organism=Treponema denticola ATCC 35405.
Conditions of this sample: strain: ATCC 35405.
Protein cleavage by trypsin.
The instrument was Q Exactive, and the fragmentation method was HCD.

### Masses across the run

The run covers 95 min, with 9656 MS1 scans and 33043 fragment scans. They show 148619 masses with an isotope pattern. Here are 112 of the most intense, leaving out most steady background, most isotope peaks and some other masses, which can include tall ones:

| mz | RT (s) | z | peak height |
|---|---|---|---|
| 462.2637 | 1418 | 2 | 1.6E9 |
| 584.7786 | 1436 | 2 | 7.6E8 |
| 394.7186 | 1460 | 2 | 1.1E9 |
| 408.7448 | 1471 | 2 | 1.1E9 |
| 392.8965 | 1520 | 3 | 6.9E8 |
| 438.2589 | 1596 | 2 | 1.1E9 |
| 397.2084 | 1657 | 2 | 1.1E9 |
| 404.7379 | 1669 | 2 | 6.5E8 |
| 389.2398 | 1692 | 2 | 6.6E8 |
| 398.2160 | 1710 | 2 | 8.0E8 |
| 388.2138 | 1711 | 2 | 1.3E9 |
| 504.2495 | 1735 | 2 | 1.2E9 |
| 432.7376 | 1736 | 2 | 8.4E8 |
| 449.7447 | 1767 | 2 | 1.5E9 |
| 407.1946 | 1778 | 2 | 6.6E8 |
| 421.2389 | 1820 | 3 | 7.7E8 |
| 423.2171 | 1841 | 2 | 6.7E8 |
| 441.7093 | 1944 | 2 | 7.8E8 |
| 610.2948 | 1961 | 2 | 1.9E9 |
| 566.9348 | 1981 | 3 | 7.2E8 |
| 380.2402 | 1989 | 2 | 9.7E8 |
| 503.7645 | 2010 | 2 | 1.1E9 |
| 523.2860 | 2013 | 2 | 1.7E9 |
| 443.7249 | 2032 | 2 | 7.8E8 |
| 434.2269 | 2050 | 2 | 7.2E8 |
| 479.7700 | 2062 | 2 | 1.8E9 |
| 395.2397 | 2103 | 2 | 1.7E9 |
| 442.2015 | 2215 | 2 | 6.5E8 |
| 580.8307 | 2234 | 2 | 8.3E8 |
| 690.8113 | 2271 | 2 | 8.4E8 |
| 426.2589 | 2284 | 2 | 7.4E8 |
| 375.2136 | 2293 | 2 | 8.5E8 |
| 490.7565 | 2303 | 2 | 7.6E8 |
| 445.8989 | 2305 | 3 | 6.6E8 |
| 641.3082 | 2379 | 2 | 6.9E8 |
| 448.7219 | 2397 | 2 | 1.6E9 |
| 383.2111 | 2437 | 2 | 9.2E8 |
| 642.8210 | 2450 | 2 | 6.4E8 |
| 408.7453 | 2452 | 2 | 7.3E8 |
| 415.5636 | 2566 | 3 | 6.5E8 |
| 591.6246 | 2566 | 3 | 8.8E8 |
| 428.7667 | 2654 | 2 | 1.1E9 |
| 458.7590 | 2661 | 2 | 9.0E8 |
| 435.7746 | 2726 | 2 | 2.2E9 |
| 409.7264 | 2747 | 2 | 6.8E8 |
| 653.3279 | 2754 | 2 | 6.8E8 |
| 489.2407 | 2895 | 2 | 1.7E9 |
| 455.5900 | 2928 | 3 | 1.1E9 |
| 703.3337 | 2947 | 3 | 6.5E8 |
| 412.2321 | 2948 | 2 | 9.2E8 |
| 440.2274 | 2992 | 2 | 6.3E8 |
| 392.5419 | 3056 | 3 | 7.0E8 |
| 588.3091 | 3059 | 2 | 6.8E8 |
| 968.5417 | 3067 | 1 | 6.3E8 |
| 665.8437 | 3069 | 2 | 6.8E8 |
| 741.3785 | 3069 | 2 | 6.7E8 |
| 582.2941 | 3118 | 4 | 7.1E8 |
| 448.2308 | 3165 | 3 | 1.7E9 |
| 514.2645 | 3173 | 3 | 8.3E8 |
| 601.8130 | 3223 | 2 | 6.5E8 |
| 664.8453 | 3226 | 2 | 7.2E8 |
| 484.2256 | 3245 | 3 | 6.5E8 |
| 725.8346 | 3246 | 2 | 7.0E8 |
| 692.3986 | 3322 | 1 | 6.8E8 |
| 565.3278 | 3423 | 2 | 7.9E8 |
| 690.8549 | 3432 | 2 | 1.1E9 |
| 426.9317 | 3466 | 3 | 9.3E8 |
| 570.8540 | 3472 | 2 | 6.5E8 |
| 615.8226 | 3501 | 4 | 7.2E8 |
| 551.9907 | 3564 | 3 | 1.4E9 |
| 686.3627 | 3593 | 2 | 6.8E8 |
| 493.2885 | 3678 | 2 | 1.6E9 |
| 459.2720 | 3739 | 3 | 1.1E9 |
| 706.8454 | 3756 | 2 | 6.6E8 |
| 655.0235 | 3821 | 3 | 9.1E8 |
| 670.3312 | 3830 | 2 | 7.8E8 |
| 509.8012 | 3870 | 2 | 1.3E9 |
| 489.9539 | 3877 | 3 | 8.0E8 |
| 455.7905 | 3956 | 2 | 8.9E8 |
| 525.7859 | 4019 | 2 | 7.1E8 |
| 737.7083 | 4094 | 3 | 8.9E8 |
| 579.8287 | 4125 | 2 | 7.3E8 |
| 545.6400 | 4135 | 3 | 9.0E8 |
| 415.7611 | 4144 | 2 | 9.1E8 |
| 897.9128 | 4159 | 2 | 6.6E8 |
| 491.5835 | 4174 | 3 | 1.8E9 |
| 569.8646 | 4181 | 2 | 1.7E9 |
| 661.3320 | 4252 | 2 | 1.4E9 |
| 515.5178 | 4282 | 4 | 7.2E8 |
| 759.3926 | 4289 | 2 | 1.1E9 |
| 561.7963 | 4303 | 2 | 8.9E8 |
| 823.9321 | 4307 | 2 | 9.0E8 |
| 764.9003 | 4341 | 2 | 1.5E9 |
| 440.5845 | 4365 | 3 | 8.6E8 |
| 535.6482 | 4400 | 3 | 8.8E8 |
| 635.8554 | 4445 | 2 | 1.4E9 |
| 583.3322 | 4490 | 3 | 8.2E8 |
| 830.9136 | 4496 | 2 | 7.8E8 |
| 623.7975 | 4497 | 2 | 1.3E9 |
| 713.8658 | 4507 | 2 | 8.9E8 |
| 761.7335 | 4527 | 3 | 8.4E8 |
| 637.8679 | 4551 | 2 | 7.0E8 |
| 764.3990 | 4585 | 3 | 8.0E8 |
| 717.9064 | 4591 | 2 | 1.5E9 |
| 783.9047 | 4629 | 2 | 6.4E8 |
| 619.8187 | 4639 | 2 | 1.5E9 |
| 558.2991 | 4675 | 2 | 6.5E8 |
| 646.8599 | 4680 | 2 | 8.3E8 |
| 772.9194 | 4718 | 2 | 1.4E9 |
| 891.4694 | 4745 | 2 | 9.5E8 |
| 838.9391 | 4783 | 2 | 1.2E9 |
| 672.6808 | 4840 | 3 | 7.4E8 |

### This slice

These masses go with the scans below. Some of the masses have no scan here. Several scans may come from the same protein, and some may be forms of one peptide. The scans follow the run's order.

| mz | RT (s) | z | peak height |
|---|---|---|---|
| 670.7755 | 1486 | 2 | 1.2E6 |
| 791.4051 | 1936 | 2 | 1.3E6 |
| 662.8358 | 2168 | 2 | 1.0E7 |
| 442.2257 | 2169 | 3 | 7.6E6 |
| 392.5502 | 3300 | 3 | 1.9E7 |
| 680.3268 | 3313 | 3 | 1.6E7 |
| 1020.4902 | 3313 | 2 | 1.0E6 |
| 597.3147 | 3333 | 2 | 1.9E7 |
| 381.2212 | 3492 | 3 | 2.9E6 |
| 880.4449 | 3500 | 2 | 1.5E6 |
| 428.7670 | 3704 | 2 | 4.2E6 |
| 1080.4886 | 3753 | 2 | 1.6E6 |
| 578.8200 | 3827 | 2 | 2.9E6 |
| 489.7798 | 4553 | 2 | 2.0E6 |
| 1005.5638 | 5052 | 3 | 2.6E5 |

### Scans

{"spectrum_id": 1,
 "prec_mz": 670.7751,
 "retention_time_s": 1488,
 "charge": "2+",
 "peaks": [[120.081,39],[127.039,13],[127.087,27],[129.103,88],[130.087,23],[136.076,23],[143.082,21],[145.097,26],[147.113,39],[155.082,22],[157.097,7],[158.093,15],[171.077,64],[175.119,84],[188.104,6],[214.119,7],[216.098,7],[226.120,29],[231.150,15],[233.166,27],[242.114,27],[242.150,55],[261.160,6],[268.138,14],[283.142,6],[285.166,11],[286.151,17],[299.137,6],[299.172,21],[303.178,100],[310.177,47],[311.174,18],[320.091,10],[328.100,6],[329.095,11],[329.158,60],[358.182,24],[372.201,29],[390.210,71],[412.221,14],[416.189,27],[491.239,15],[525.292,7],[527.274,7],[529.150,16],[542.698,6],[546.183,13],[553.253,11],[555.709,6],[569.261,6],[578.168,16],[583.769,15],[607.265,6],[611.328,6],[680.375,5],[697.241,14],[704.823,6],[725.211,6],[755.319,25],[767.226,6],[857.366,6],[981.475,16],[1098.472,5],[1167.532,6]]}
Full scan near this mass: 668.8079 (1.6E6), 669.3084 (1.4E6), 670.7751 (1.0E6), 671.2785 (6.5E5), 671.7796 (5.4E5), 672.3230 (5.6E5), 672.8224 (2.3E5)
Labelled peaks: no ion series assigned
Rank 1: unassigned

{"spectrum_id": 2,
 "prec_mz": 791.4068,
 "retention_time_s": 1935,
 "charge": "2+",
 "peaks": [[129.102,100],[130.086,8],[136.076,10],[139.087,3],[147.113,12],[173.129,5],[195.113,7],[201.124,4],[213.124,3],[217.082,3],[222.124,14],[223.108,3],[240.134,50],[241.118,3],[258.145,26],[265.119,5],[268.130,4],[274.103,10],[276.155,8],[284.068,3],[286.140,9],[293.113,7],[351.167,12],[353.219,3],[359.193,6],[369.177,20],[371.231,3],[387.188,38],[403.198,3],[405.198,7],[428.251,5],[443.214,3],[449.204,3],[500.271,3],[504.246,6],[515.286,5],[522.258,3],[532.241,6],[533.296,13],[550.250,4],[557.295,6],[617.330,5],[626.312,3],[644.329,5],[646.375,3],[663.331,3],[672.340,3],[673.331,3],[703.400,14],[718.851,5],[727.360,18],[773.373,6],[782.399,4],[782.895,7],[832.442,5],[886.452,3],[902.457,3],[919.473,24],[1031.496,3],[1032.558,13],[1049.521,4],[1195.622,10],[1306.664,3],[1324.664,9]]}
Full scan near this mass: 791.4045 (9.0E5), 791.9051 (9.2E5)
Labelled peaks: 147.11 is y1 +K, 276.16 is y2 +E, 405.20 is y3 +E, 533.30 is y4 +K, 646.38 is y5 +L, 703.40 is y6 +G, 832.44 is y7 +E, 919.47 is y8 +S, 1032.56 is y9 +L, 1195.62 is y10 +Y, 1324.66 is y11 +E, 258.15 is b2 +EK, 387.19 is b3 +E, 550.25 is b4 +Y, 663.33 is b5 +L, 1049.52 is b9, 1306.66 is b11 +KE, 129.10 is y1-H2O, 130.09 is y1-NH3, 515.29 is y4-H2O, 240.13 is b2-H2O, 241.12 is b2-NH3, 369.18 is b3-H2O, 532.24 is b4-H2O, 1031.50 is b9-H2O, 359.19 is a3, 522.26 is a4, 782.40 is parent-H2O^2, 782.90 is parent-NH3^2, 173.13 is int(LS-CO), 201.12 is int(LS), 217.08 is int(SE), 265.12 is int(EY-CO), 274.10 is int(SEG), 293.11 is int(EY), 353.22 is int(LKE-H2O), 371.23 is int(LKE), 428.25 is int(EGLK), 500.27 is int(LKEE), 136.08 is imm Y
Rank 1: EKEYLSEGLKEEK, probability 0.99

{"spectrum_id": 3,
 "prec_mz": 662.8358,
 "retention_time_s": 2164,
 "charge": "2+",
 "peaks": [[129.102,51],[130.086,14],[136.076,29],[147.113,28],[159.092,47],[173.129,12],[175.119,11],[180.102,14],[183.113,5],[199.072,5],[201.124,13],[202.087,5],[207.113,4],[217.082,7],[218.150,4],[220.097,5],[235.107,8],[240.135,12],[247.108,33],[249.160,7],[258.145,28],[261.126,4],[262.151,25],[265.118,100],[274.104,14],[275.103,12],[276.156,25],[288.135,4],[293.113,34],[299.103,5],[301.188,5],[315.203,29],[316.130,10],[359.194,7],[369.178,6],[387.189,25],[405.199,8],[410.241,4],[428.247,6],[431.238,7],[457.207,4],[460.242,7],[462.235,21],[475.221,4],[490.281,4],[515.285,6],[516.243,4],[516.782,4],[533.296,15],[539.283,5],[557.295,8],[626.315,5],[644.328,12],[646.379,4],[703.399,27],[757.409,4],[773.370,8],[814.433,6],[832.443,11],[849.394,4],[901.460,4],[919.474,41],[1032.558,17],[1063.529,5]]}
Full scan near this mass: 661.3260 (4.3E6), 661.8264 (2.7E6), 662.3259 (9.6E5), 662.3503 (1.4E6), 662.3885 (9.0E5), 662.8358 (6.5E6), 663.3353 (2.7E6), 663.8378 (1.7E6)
Against scan 2, this peptide measures about 257.14 Da lighter. Recurring here: that scan's y2, y3, y4, y5, y6, y7, y8 and y9. Shifted by that mass: scan 2's b4 to 293.11 (b2 here).
Labelled peaks: 147.11 is y1 +K, 276.16 is y2 +E, 405.20 is y3 +E, 533.30 is y4 +K, 646.38 is y5 +L, 703.40 is y6 +G, 832.44 is y7 +E, 919.47 is y8 +S, 460.24 is y8^2, 1032.56 is y9 +L, 516.78 is y9^2, 293.11 is b2 +EY, 129.10 is y1-H2O, 130.09 is y1-NH3, 258.15 is y2-H2O, 387.19 is y3-H2O, 515.29 is y4-H2O, 814.43 is y7-H2O, 901.46 is y8-H2O, 275.10 is b2-H2O, 475.22 is b4-H2O, 265.12 is a2, 173.13 is int(LS-CO), 183.11 is int(LS-H2O), 199.07 is int(SE-H2O), 201.12 is int(LS), 217.08 is int(SE), 274.10 is int(SEG), 136.08 is imm Y
Rank 1: EYLSEGLKEEK, probability 0.99

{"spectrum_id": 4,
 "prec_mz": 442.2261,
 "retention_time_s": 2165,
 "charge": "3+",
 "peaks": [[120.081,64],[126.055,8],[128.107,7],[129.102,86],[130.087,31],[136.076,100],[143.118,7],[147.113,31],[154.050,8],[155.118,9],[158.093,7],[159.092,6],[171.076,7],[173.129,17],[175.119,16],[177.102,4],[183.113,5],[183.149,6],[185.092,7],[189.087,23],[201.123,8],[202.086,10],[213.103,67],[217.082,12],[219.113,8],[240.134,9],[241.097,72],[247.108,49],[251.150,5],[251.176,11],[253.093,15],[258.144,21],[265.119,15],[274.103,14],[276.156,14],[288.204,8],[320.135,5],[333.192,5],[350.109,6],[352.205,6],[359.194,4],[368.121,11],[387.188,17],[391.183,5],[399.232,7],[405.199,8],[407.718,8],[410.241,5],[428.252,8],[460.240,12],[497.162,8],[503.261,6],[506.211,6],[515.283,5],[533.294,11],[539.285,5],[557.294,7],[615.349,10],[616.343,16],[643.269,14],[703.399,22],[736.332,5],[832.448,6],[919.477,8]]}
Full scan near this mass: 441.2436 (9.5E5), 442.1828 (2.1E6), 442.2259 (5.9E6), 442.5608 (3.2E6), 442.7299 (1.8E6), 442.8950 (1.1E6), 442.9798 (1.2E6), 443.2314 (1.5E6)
The same neutral mass as scan 3, in a different charge state and at about the same time. Shared peaks include scan 3's y1, y2, y3, y4, y6, y7, y8 and y8^2.
Labelled peaks: 147.11 is y1 +K, 276.16 is y2 +E, 405.20 is y3 +E, 533.29 is y4 +K, 703.40 is y6 +GL, 352.21 is y6^2, 832.45 is y7 +E, 919.48 is y8 +S, 460.24 is y8^2, 129.10 is y1-H2O, 130.09 is y1-NH3, 258.14 is y2-H2O, 387.19 is y3-H2O, 515.28 is y4-H2O, 407.72 is y7-H2O^2, 265.12 is a2, 274.10 is int(SEG), 428.25 is int(EGLK), 136.08 is imm Y
Rank 1: EYLSEGLKEEK, probability 0.99

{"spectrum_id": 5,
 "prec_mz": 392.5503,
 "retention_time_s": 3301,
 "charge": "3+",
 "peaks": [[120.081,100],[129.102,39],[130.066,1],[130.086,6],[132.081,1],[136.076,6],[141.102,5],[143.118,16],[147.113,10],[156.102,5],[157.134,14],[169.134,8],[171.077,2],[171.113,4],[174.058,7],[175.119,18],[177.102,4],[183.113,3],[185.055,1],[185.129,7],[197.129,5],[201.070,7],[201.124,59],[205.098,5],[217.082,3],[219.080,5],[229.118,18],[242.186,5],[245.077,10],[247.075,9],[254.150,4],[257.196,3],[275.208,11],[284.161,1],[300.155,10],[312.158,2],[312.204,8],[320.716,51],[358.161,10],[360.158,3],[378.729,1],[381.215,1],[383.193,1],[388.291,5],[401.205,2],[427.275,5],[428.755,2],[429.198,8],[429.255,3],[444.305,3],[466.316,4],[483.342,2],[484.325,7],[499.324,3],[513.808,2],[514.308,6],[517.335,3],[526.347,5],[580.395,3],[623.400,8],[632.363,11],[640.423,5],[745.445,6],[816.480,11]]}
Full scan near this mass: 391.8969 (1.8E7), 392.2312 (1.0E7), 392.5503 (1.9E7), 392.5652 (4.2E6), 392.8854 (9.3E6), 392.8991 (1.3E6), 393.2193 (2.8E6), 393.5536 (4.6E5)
Labelled peaks: 147.11 is y1 +K, 275.21 is y2 +K, 388.29 is y3 +L, 517.34 is y4 +E, 632.36 is y5 +D, 745.45 is y6 +L, 816.48 is y7 +A, 247.08 is b2 +MD, 360.16 is b3 +I, 129.10 is y1-H2O, 130.09 is y1-NH3, 257.20 is y2-H2O, 499.32 is y4-H2O, 219.08 is a2
Rank 1: MDIALDELKK, probability 0.90

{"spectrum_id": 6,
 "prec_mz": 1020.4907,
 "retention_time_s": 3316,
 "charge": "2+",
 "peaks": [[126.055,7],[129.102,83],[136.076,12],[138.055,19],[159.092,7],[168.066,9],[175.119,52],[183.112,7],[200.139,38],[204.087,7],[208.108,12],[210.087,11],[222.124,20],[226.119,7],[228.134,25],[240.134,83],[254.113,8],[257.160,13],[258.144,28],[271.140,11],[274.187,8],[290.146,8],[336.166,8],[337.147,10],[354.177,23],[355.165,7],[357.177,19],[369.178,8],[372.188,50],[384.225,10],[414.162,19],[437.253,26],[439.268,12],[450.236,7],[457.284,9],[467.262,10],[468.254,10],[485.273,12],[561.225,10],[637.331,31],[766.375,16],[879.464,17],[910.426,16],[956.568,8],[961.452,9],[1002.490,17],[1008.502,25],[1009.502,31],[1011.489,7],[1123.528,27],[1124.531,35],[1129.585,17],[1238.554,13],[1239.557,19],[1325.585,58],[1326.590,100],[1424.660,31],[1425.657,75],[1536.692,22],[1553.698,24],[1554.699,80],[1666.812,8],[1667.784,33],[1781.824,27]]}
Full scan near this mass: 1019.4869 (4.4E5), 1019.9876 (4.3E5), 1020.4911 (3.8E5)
Labelled peaks: 175.12 is y1 +R, 274.19 is y2 +V, 437.25 is y3 +Y, 637.33 is y5 +AE, 766.38 is y6 +E, 879.46 is y7 +I, 1008.50 is y8 +E, 1123.53 is y9 +D, 1238.55 is y10 +D, 1325.59 is y11 +S, 1424.66 is y12 +V, 1553.70 is y13 +E, 258.14 is b2 +EK, 372.19 is b3 +N, 485.27 is b4 +I, 257.16 is y2-NH3, 240.13 is b2-H2O, 354.18 is b3-H2O, 355.17 is b3-NH3, 467.26 is b4-H2O, 200.14 is int(NI-CO), 228.13 is int(NI), 357.18 is int(NIE), 136.08 is imm Y, 1009.50 is y8 13C, 1124.53 is y9 13C, 1239.56 is y10 13C, 1326.59 is y11 13C, 1425.66 is y12 13C, 1554.70 is y13 13C
Rank 1: EKNIEVSDDEIEAEYVR selected as M+2, probability 0.99

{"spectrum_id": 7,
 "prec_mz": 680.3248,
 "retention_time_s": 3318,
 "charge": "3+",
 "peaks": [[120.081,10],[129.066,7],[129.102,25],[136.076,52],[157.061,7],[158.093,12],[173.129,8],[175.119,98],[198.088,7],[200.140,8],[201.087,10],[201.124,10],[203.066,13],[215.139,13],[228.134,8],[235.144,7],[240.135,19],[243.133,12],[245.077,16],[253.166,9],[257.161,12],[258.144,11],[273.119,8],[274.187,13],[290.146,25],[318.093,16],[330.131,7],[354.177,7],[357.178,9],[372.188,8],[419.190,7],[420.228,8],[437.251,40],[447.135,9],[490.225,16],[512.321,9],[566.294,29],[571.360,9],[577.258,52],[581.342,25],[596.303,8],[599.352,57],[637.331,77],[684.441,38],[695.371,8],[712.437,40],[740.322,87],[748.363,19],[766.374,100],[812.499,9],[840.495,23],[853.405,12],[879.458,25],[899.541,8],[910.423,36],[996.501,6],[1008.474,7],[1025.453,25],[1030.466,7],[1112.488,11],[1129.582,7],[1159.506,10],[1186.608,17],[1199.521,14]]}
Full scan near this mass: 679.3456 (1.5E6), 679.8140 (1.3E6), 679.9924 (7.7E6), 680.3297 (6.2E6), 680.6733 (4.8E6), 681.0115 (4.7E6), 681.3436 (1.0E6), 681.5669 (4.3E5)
Labelled peaks: 175.12 is y1 +R, 274.19 is y2 +V, 437.25 is y3 +Y, 566.29 is y4 +E, 637.33 is y5 +A, 766.37 is y6 +E, 879.46 is y7 +I, 258.14 is b2 +EK, 372.19 is b3 +N, 1030.47 is b9, 1159.51 is b10 +E, 158.09 is y1-NH3, 257.16 is y2-NH3, 420.23 is y3-NH3, 748.36 is y6-H2O, 240.14 is b2-H2O, 354.18 is b3-H2O, 596.30 is b5-H2O, 695.37 is b6-H2O, 200.14 is int(NI-CO), 201.09 is int(EA), 203.07 is int(SD), 215.14 is int(IE-CO), 228.13 is int(NI), 243.13 is int(IE), 245.08 is int(DE), 318.09 is int(SDD), 330.13 is int(EAE), 357.18 is int(NIE), 447.14 is int(SDDE), 136.08 is imm Y
Rank 1: EKNIEVSDDEIEAEYVR selected as M+1, probability 0.99

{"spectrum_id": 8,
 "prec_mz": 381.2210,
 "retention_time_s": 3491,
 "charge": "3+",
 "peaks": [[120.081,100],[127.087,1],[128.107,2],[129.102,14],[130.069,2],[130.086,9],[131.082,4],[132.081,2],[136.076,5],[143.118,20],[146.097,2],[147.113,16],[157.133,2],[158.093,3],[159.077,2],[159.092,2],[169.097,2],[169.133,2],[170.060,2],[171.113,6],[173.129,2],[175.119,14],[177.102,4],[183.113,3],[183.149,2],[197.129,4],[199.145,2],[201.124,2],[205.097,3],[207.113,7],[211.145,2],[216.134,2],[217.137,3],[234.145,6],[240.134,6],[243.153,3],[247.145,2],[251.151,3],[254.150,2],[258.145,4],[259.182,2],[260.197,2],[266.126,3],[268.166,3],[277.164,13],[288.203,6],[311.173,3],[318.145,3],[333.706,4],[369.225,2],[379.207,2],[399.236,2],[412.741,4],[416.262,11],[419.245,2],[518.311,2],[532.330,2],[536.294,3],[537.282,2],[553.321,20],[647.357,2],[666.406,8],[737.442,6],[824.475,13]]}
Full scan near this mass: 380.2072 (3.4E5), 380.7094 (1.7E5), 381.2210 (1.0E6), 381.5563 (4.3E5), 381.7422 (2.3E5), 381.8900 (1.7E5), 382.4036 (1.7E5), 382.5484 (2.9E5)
Labelled peaks: 175.12 is y1 +R, 288.20 is y2 +L, 416.26 is y3 +Q, 553.32 is y4 +H, 277.16 is y4^2, 666.41 is y5 +L, 333.71 is y5^2, 737.44 is y6 +A, 369.23 is y6^2, 824.48 is y7 +S, 412.74 is y7^2, 205.10 is b2 +FG, 158.09 is y1-NH3, 399.24 is y3-NH3, 536.29 is y4-NH3, 177.10 is a2, 131.08 is int(SA-CO), 143.12 is int(GL-CO), 159.08 is int(SA), 171.11 is int(GL), 173.13 is int(LS-CO), 183.11 is int(LS-H2O), 201.12 is int(LS), 240.13 is int(GLS-H2O), 251.15 is int(LH), 258.15 is int(GLS), 266.13 is int(HQ), 379.21 is int(LHQ), 120.08 is imm F
Rank 1: FGLSALHQLR, probability 0.99

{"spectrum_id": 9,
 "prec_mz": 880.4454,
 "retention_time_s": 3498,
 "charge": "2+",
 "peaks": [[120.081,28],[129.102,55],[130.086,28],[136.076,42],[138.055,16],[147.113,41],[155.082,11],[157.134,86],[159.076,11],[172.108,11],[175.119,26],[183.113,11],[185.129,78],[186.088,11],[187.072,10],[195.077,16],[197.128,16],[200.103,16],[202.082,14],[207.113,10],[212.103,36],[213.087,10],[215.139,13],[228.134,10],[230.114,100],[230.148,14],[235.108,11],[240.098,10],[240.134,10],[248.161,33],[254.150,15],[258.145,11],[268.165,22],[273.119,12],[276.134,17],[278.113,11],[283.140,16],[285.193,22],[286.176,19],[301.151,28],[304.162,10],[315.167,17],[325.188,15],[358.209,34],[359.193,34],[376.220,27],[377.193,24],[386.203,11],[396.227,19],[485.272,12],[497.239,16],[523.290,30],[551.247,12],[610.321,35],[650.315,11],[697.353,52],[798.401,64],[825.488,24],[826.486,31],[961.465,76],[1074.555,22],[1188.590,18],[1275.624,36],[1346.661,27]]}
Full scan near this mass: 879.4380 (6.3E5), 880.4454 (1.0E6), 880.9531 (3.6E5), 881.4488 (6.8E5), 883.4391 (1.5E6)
Labelled peaks: 147.11 is y1 +K, 248.16 is y2 +T, 376.22 is y3 +Q, 523.29 is y4 +F, 610.32 is y5 +S, 697.35 is y6 +S, 798.40 is y7 +T, 961.47 is y8 +Y, 1074.56 is y9 +L, 1188.59 is y10 +N, 1275.62 is y11 +S, 1346.66 is y12 +A, 185.13 is b2 +AL, 286.18 is b3 +T, 485.27 is b5 +QA, 129.10 is y1-H2O, 130.09 is y1-NH3, 230.15 is y2-H2O, 358.21 is y3-H2O, 359.19 is y3-NH3, 268.17 is b3-H2O, 396.23 is b4-H2O, 157.13 is a2, 159.08 is int(AS), 172.11 is int(QA-CO), 197.13 is int(LT-H2O), 200.10 is int(QA), 202.08 is int(SN), 207.11 is int(SF-CO), 212.10 is int(TQ-H2O), 215.14 is int(LT), 228.13 is int(NL), 230.11 is int(TQ), 235.11 is int(SF), 273.12 is int(ASN), 276.13 is int(FQ), 283.14 is int(TQA-H2O), 301.15 is int(TQA), 315.17 is int(SNL), 386.20 is int(ASNL), 120.08 is imm F, 136.08 is imm Y
Rank 1: ALTQASNLYTSSFQTK, probability 0.99

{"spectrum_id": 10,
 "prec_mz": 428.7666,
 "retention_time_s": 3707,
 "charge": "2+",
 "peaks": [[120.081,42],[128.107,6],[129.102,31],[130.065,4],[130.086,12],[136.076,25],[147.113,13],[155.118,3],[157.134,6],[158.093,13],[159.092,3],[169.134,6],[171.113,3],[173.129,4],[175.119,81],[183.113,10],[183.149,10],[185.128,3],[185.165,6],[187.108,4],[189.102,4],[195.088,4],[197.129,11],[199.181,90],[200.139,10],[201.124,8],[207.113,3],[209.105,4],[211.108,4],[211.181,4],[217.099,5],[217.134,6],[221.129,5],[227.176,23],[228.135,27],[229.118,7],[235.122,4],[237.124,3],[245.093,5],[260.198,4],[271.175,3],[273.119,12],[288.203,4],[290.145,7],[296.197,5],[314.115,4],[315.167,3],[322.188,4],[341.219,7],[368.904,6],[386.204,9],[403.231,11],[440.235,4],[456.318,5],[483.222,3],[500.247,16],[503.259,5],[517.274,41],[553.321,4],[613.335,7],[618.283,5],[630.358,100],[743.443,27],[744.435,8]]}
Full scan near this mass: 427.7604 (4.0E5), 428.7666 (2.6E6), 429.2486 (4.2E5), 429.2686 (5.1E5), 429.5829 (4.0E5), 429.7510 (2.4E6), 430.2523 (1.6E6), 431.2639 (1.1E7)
Labelled peaks: 175.12 is y1 +R, 290.15 is y2 +D, 403.23 is y3 +L, 517.27 is y4 +N, 630.36 is y5 +L, 743.44 is y6 +L, 227.18 is b2 +LL, 158.09 is y1-NH3, 273.12 is y2-NH3, 386.20 is y3-NH3, 500.25 is y4-NH3, 613.34 is y5-NH3, 199.18 is a2, 200.14 is int(LN-CO), 201.12 is int(LD-CO), 228.14 is int(LN), 229.12 is int(LD), 341.22 is int(LLN)
Rank 1: LLLNLDR, probability 0.98

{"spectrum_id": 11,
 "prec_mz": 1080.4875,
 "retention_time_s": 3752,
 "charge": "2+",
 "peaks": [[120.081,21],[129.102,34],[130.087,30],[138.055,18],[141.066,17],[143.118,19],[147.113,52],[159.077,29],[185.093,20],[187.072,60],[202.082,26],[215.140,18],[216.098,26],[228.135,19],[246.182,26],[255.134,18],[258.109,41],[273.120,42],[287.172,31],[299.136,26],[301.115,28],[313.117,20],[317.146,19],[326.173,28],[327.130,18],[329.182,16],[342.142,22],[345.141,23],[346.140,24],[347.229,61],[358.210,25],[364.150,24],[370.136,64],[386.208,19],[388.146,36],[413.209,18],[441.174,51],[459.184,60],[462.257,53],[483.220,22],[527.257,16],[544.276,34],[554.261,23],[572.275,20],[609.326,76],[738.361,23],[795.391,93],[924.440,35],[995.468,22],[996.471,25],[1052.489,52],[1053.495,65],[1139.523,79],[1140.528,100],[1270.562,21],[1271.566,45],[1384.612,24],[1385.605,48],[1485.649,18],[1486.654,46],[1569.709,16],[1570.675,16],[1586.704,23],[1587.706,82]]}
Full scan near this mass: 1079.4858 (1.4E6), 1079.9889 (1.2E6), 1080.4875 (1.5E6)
Labelled peaks: no ion series assigned
Rank 1: none found
Several fragments fit a peptide of similar m/z: ADASGGITTNMSGAEGEFDTVK [z=2] - 147.11 is y1, 187.07 is b2, 246.18 is y2, 258.11 is b3, 345.14 is b4, 347.23 is y3, 459.18 is b6, 462.26 is y4, 609.33 is y5, 795.39 is y7, 995.47 is y9, 1052.49 is y10, 1139.52 is y11, 1270.56 is y12, 1384.61 is y13, 1485.65 is y14, 1586.70 is y15

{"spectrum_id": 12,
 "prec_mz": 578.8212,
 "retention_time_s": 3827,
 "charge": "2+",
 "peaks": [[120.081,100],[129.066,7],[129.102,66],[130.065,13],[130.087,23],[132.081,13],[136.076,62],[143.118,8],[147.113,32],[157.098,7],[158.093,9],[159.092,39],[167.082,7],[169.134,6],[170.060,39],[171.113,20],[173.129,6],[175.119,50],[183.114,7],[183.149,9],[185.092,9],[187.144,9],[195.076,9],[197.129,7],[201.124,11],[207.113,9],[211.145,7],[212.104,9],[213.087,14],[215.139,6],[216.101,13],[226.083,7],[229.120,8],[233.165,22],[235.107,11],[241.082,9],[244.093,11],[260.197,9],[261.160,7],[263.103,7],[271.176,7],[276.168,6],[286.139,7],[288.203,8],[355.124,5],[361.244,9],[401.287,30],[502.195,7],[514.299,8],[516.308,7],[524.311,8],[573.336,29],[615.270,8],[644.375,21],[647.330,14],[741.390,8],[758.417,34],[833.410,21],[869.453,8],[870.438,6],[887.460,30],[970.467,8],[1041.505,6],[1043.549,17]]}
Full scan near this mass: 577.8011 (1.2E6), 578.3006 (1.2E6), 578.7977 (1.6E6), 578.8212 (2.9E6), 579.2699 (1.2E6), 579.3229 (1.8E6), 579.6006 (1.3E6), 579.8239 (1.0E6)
Labelled peaks: 175.12 is y1 +R, 288.20 is y2 +L, 401.29 is y3 +L, 573.34 is y5 +GD, 644.38 is y6 +A, 758.42 is y7 +N, 887.46 is y8 +E, 1043.55 is y10 +GV, 171.11 is b2 +LG, 158.09 is y1-NH3, 271.18 is y2-NH3, 741.39 is y7-NH3, 870.44 is y8-NH3, 143.12 is a2, 244.09 is int(AGD), 286.14 is int(GVE)
Rank 1: LGVENAGDLLR, probability 0.99

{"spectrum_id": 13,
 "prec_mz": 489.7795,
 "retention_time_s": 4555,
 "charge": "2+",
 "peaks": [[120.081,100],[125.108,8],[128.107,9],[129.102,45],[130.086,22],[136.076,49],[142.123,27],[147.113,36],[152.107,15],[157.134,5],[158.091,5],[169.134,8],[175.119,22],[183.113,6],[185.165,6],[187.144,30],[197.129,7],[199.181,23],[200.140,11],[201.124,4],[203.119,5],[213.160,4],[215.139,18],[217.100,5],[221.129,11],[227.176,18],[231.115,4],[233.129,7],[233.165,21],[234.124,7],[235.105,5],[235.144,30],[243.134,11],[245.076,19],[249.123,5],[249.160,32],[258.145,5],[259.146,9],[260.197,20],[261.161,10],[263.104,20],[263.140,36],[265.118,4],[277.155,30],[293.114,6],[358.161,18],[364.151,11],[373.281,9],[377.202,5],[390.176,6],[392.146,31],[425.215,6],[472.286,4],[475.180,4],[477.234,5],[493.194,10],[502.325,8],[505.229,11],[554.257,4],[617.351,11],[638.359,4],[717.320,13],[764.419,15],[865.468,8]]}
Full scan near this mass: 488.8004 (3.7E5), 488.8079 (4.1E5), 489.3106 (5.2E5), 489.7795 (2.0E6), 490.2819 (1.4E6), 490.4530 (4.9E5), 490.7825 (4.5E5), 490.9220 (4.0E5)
Labelled peaks: 147.11 is y1 +K, 260.20 is y2 +L, 373.28 is y3 +L, 502.33 is y4 +E, 617.35 is y5 +D, 764.42 is y6 +F, 865.47 is y7 +T, 215.14 is b2 +LT, 477.23 is b4 +FD, 129.10 is y1-H2O, 130.09 is y1-NH3, 197.13 is b2-H2O, 187.14 is a2, 358.16 is int(DEL), 364.15 is int(TFD), 392.15 is int(FDE), 493.19 is int(TFDE), 505.23 is int(FDEL), 120.08 is imm F
Rank 1: LTFDELLK, probability 0.99

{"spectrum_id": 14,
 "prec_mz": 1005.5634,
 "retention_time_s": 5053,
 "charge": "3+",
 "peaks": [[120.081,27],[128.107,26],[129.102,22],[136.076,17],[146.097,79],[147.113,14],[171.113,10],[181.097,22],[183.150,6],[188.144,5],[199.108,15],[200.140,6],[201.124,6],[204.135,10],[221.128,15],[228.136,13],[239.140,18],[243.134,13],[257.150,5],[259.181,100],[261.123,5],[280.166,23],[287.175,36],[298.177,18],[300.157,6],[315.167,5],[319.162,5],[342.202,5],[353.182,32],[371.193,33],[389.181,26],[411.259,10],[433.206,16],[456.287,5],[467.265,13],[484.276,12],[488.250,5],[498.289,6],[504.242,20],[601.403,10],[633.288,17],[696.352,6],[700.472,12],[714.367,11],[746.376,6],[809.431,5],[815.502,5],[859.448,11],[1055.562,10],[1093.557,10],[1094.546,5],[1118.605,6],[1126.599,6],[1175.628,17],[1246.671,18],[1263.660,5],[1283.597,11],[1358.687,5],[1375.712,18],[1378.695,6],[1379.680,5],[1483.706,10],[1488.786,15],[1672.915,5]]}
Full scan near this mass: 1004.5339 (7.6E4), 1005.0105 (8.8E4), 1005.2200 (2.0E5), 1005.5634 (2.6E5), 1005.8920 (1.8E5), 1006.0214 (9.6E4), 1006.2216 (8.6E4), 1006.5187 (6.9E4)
Labelled peaks: no ion series assigned
Rank 1: unassigned

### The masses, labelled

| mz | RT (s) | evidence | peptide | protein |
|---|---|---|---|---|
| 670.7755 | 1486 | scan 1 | unassigned | - |
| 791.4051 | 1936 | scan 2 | EKEYLSEGLKEEK | tig |
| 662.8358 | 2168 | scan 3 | EYLSEGLKEEK | tig |
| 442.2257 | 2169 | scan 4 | EYLSEGLKEEK | tig |
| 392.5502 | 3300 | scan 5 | MDIALDELKK | tig |
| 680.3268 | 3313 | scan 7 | EKNIEVSDDEIEAEYVR selected as M+1 | tig |
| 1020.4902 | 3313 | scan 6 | EKNIEVSDDEIEAEYVR selected as M+2 | tig |
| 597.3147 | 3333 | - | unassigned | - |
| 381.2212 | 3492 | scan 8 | FGLSALHQLR | recG |
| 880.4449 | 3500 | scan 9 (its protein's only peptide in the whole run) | ALTQASNLYTSSFQTK | Zinc-finger domain-containing protein (Q73KA0) (rests on one peptide) |
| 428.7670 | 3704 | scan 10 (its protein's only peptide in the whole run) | LLLNLDR | PIN domain protein (Q73R94) (rests on one peptide) |
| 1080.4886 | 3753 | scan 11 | unassigned | - |
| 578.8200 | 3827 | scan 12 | LGVENAGDLLR | recG |
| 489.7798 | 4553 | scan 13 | LTFDELLK | tig |
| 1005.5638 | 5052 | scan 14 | unassigned | - |

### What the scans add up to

- Scans 2, 3, 4, 5, 6, 7 and 13: 5 peptides of Trigger factor (tig, Q73M39). These scans cover residues 377-393, 398-407, 414-426 and 443-450 of its 451 residues.
- Scans 8 and 12: 2 peptides of ATP-dependent DNA helicase RecG (recG, Q73K12). These scans cover residues 27-37 and 576-585 of its 678 residues.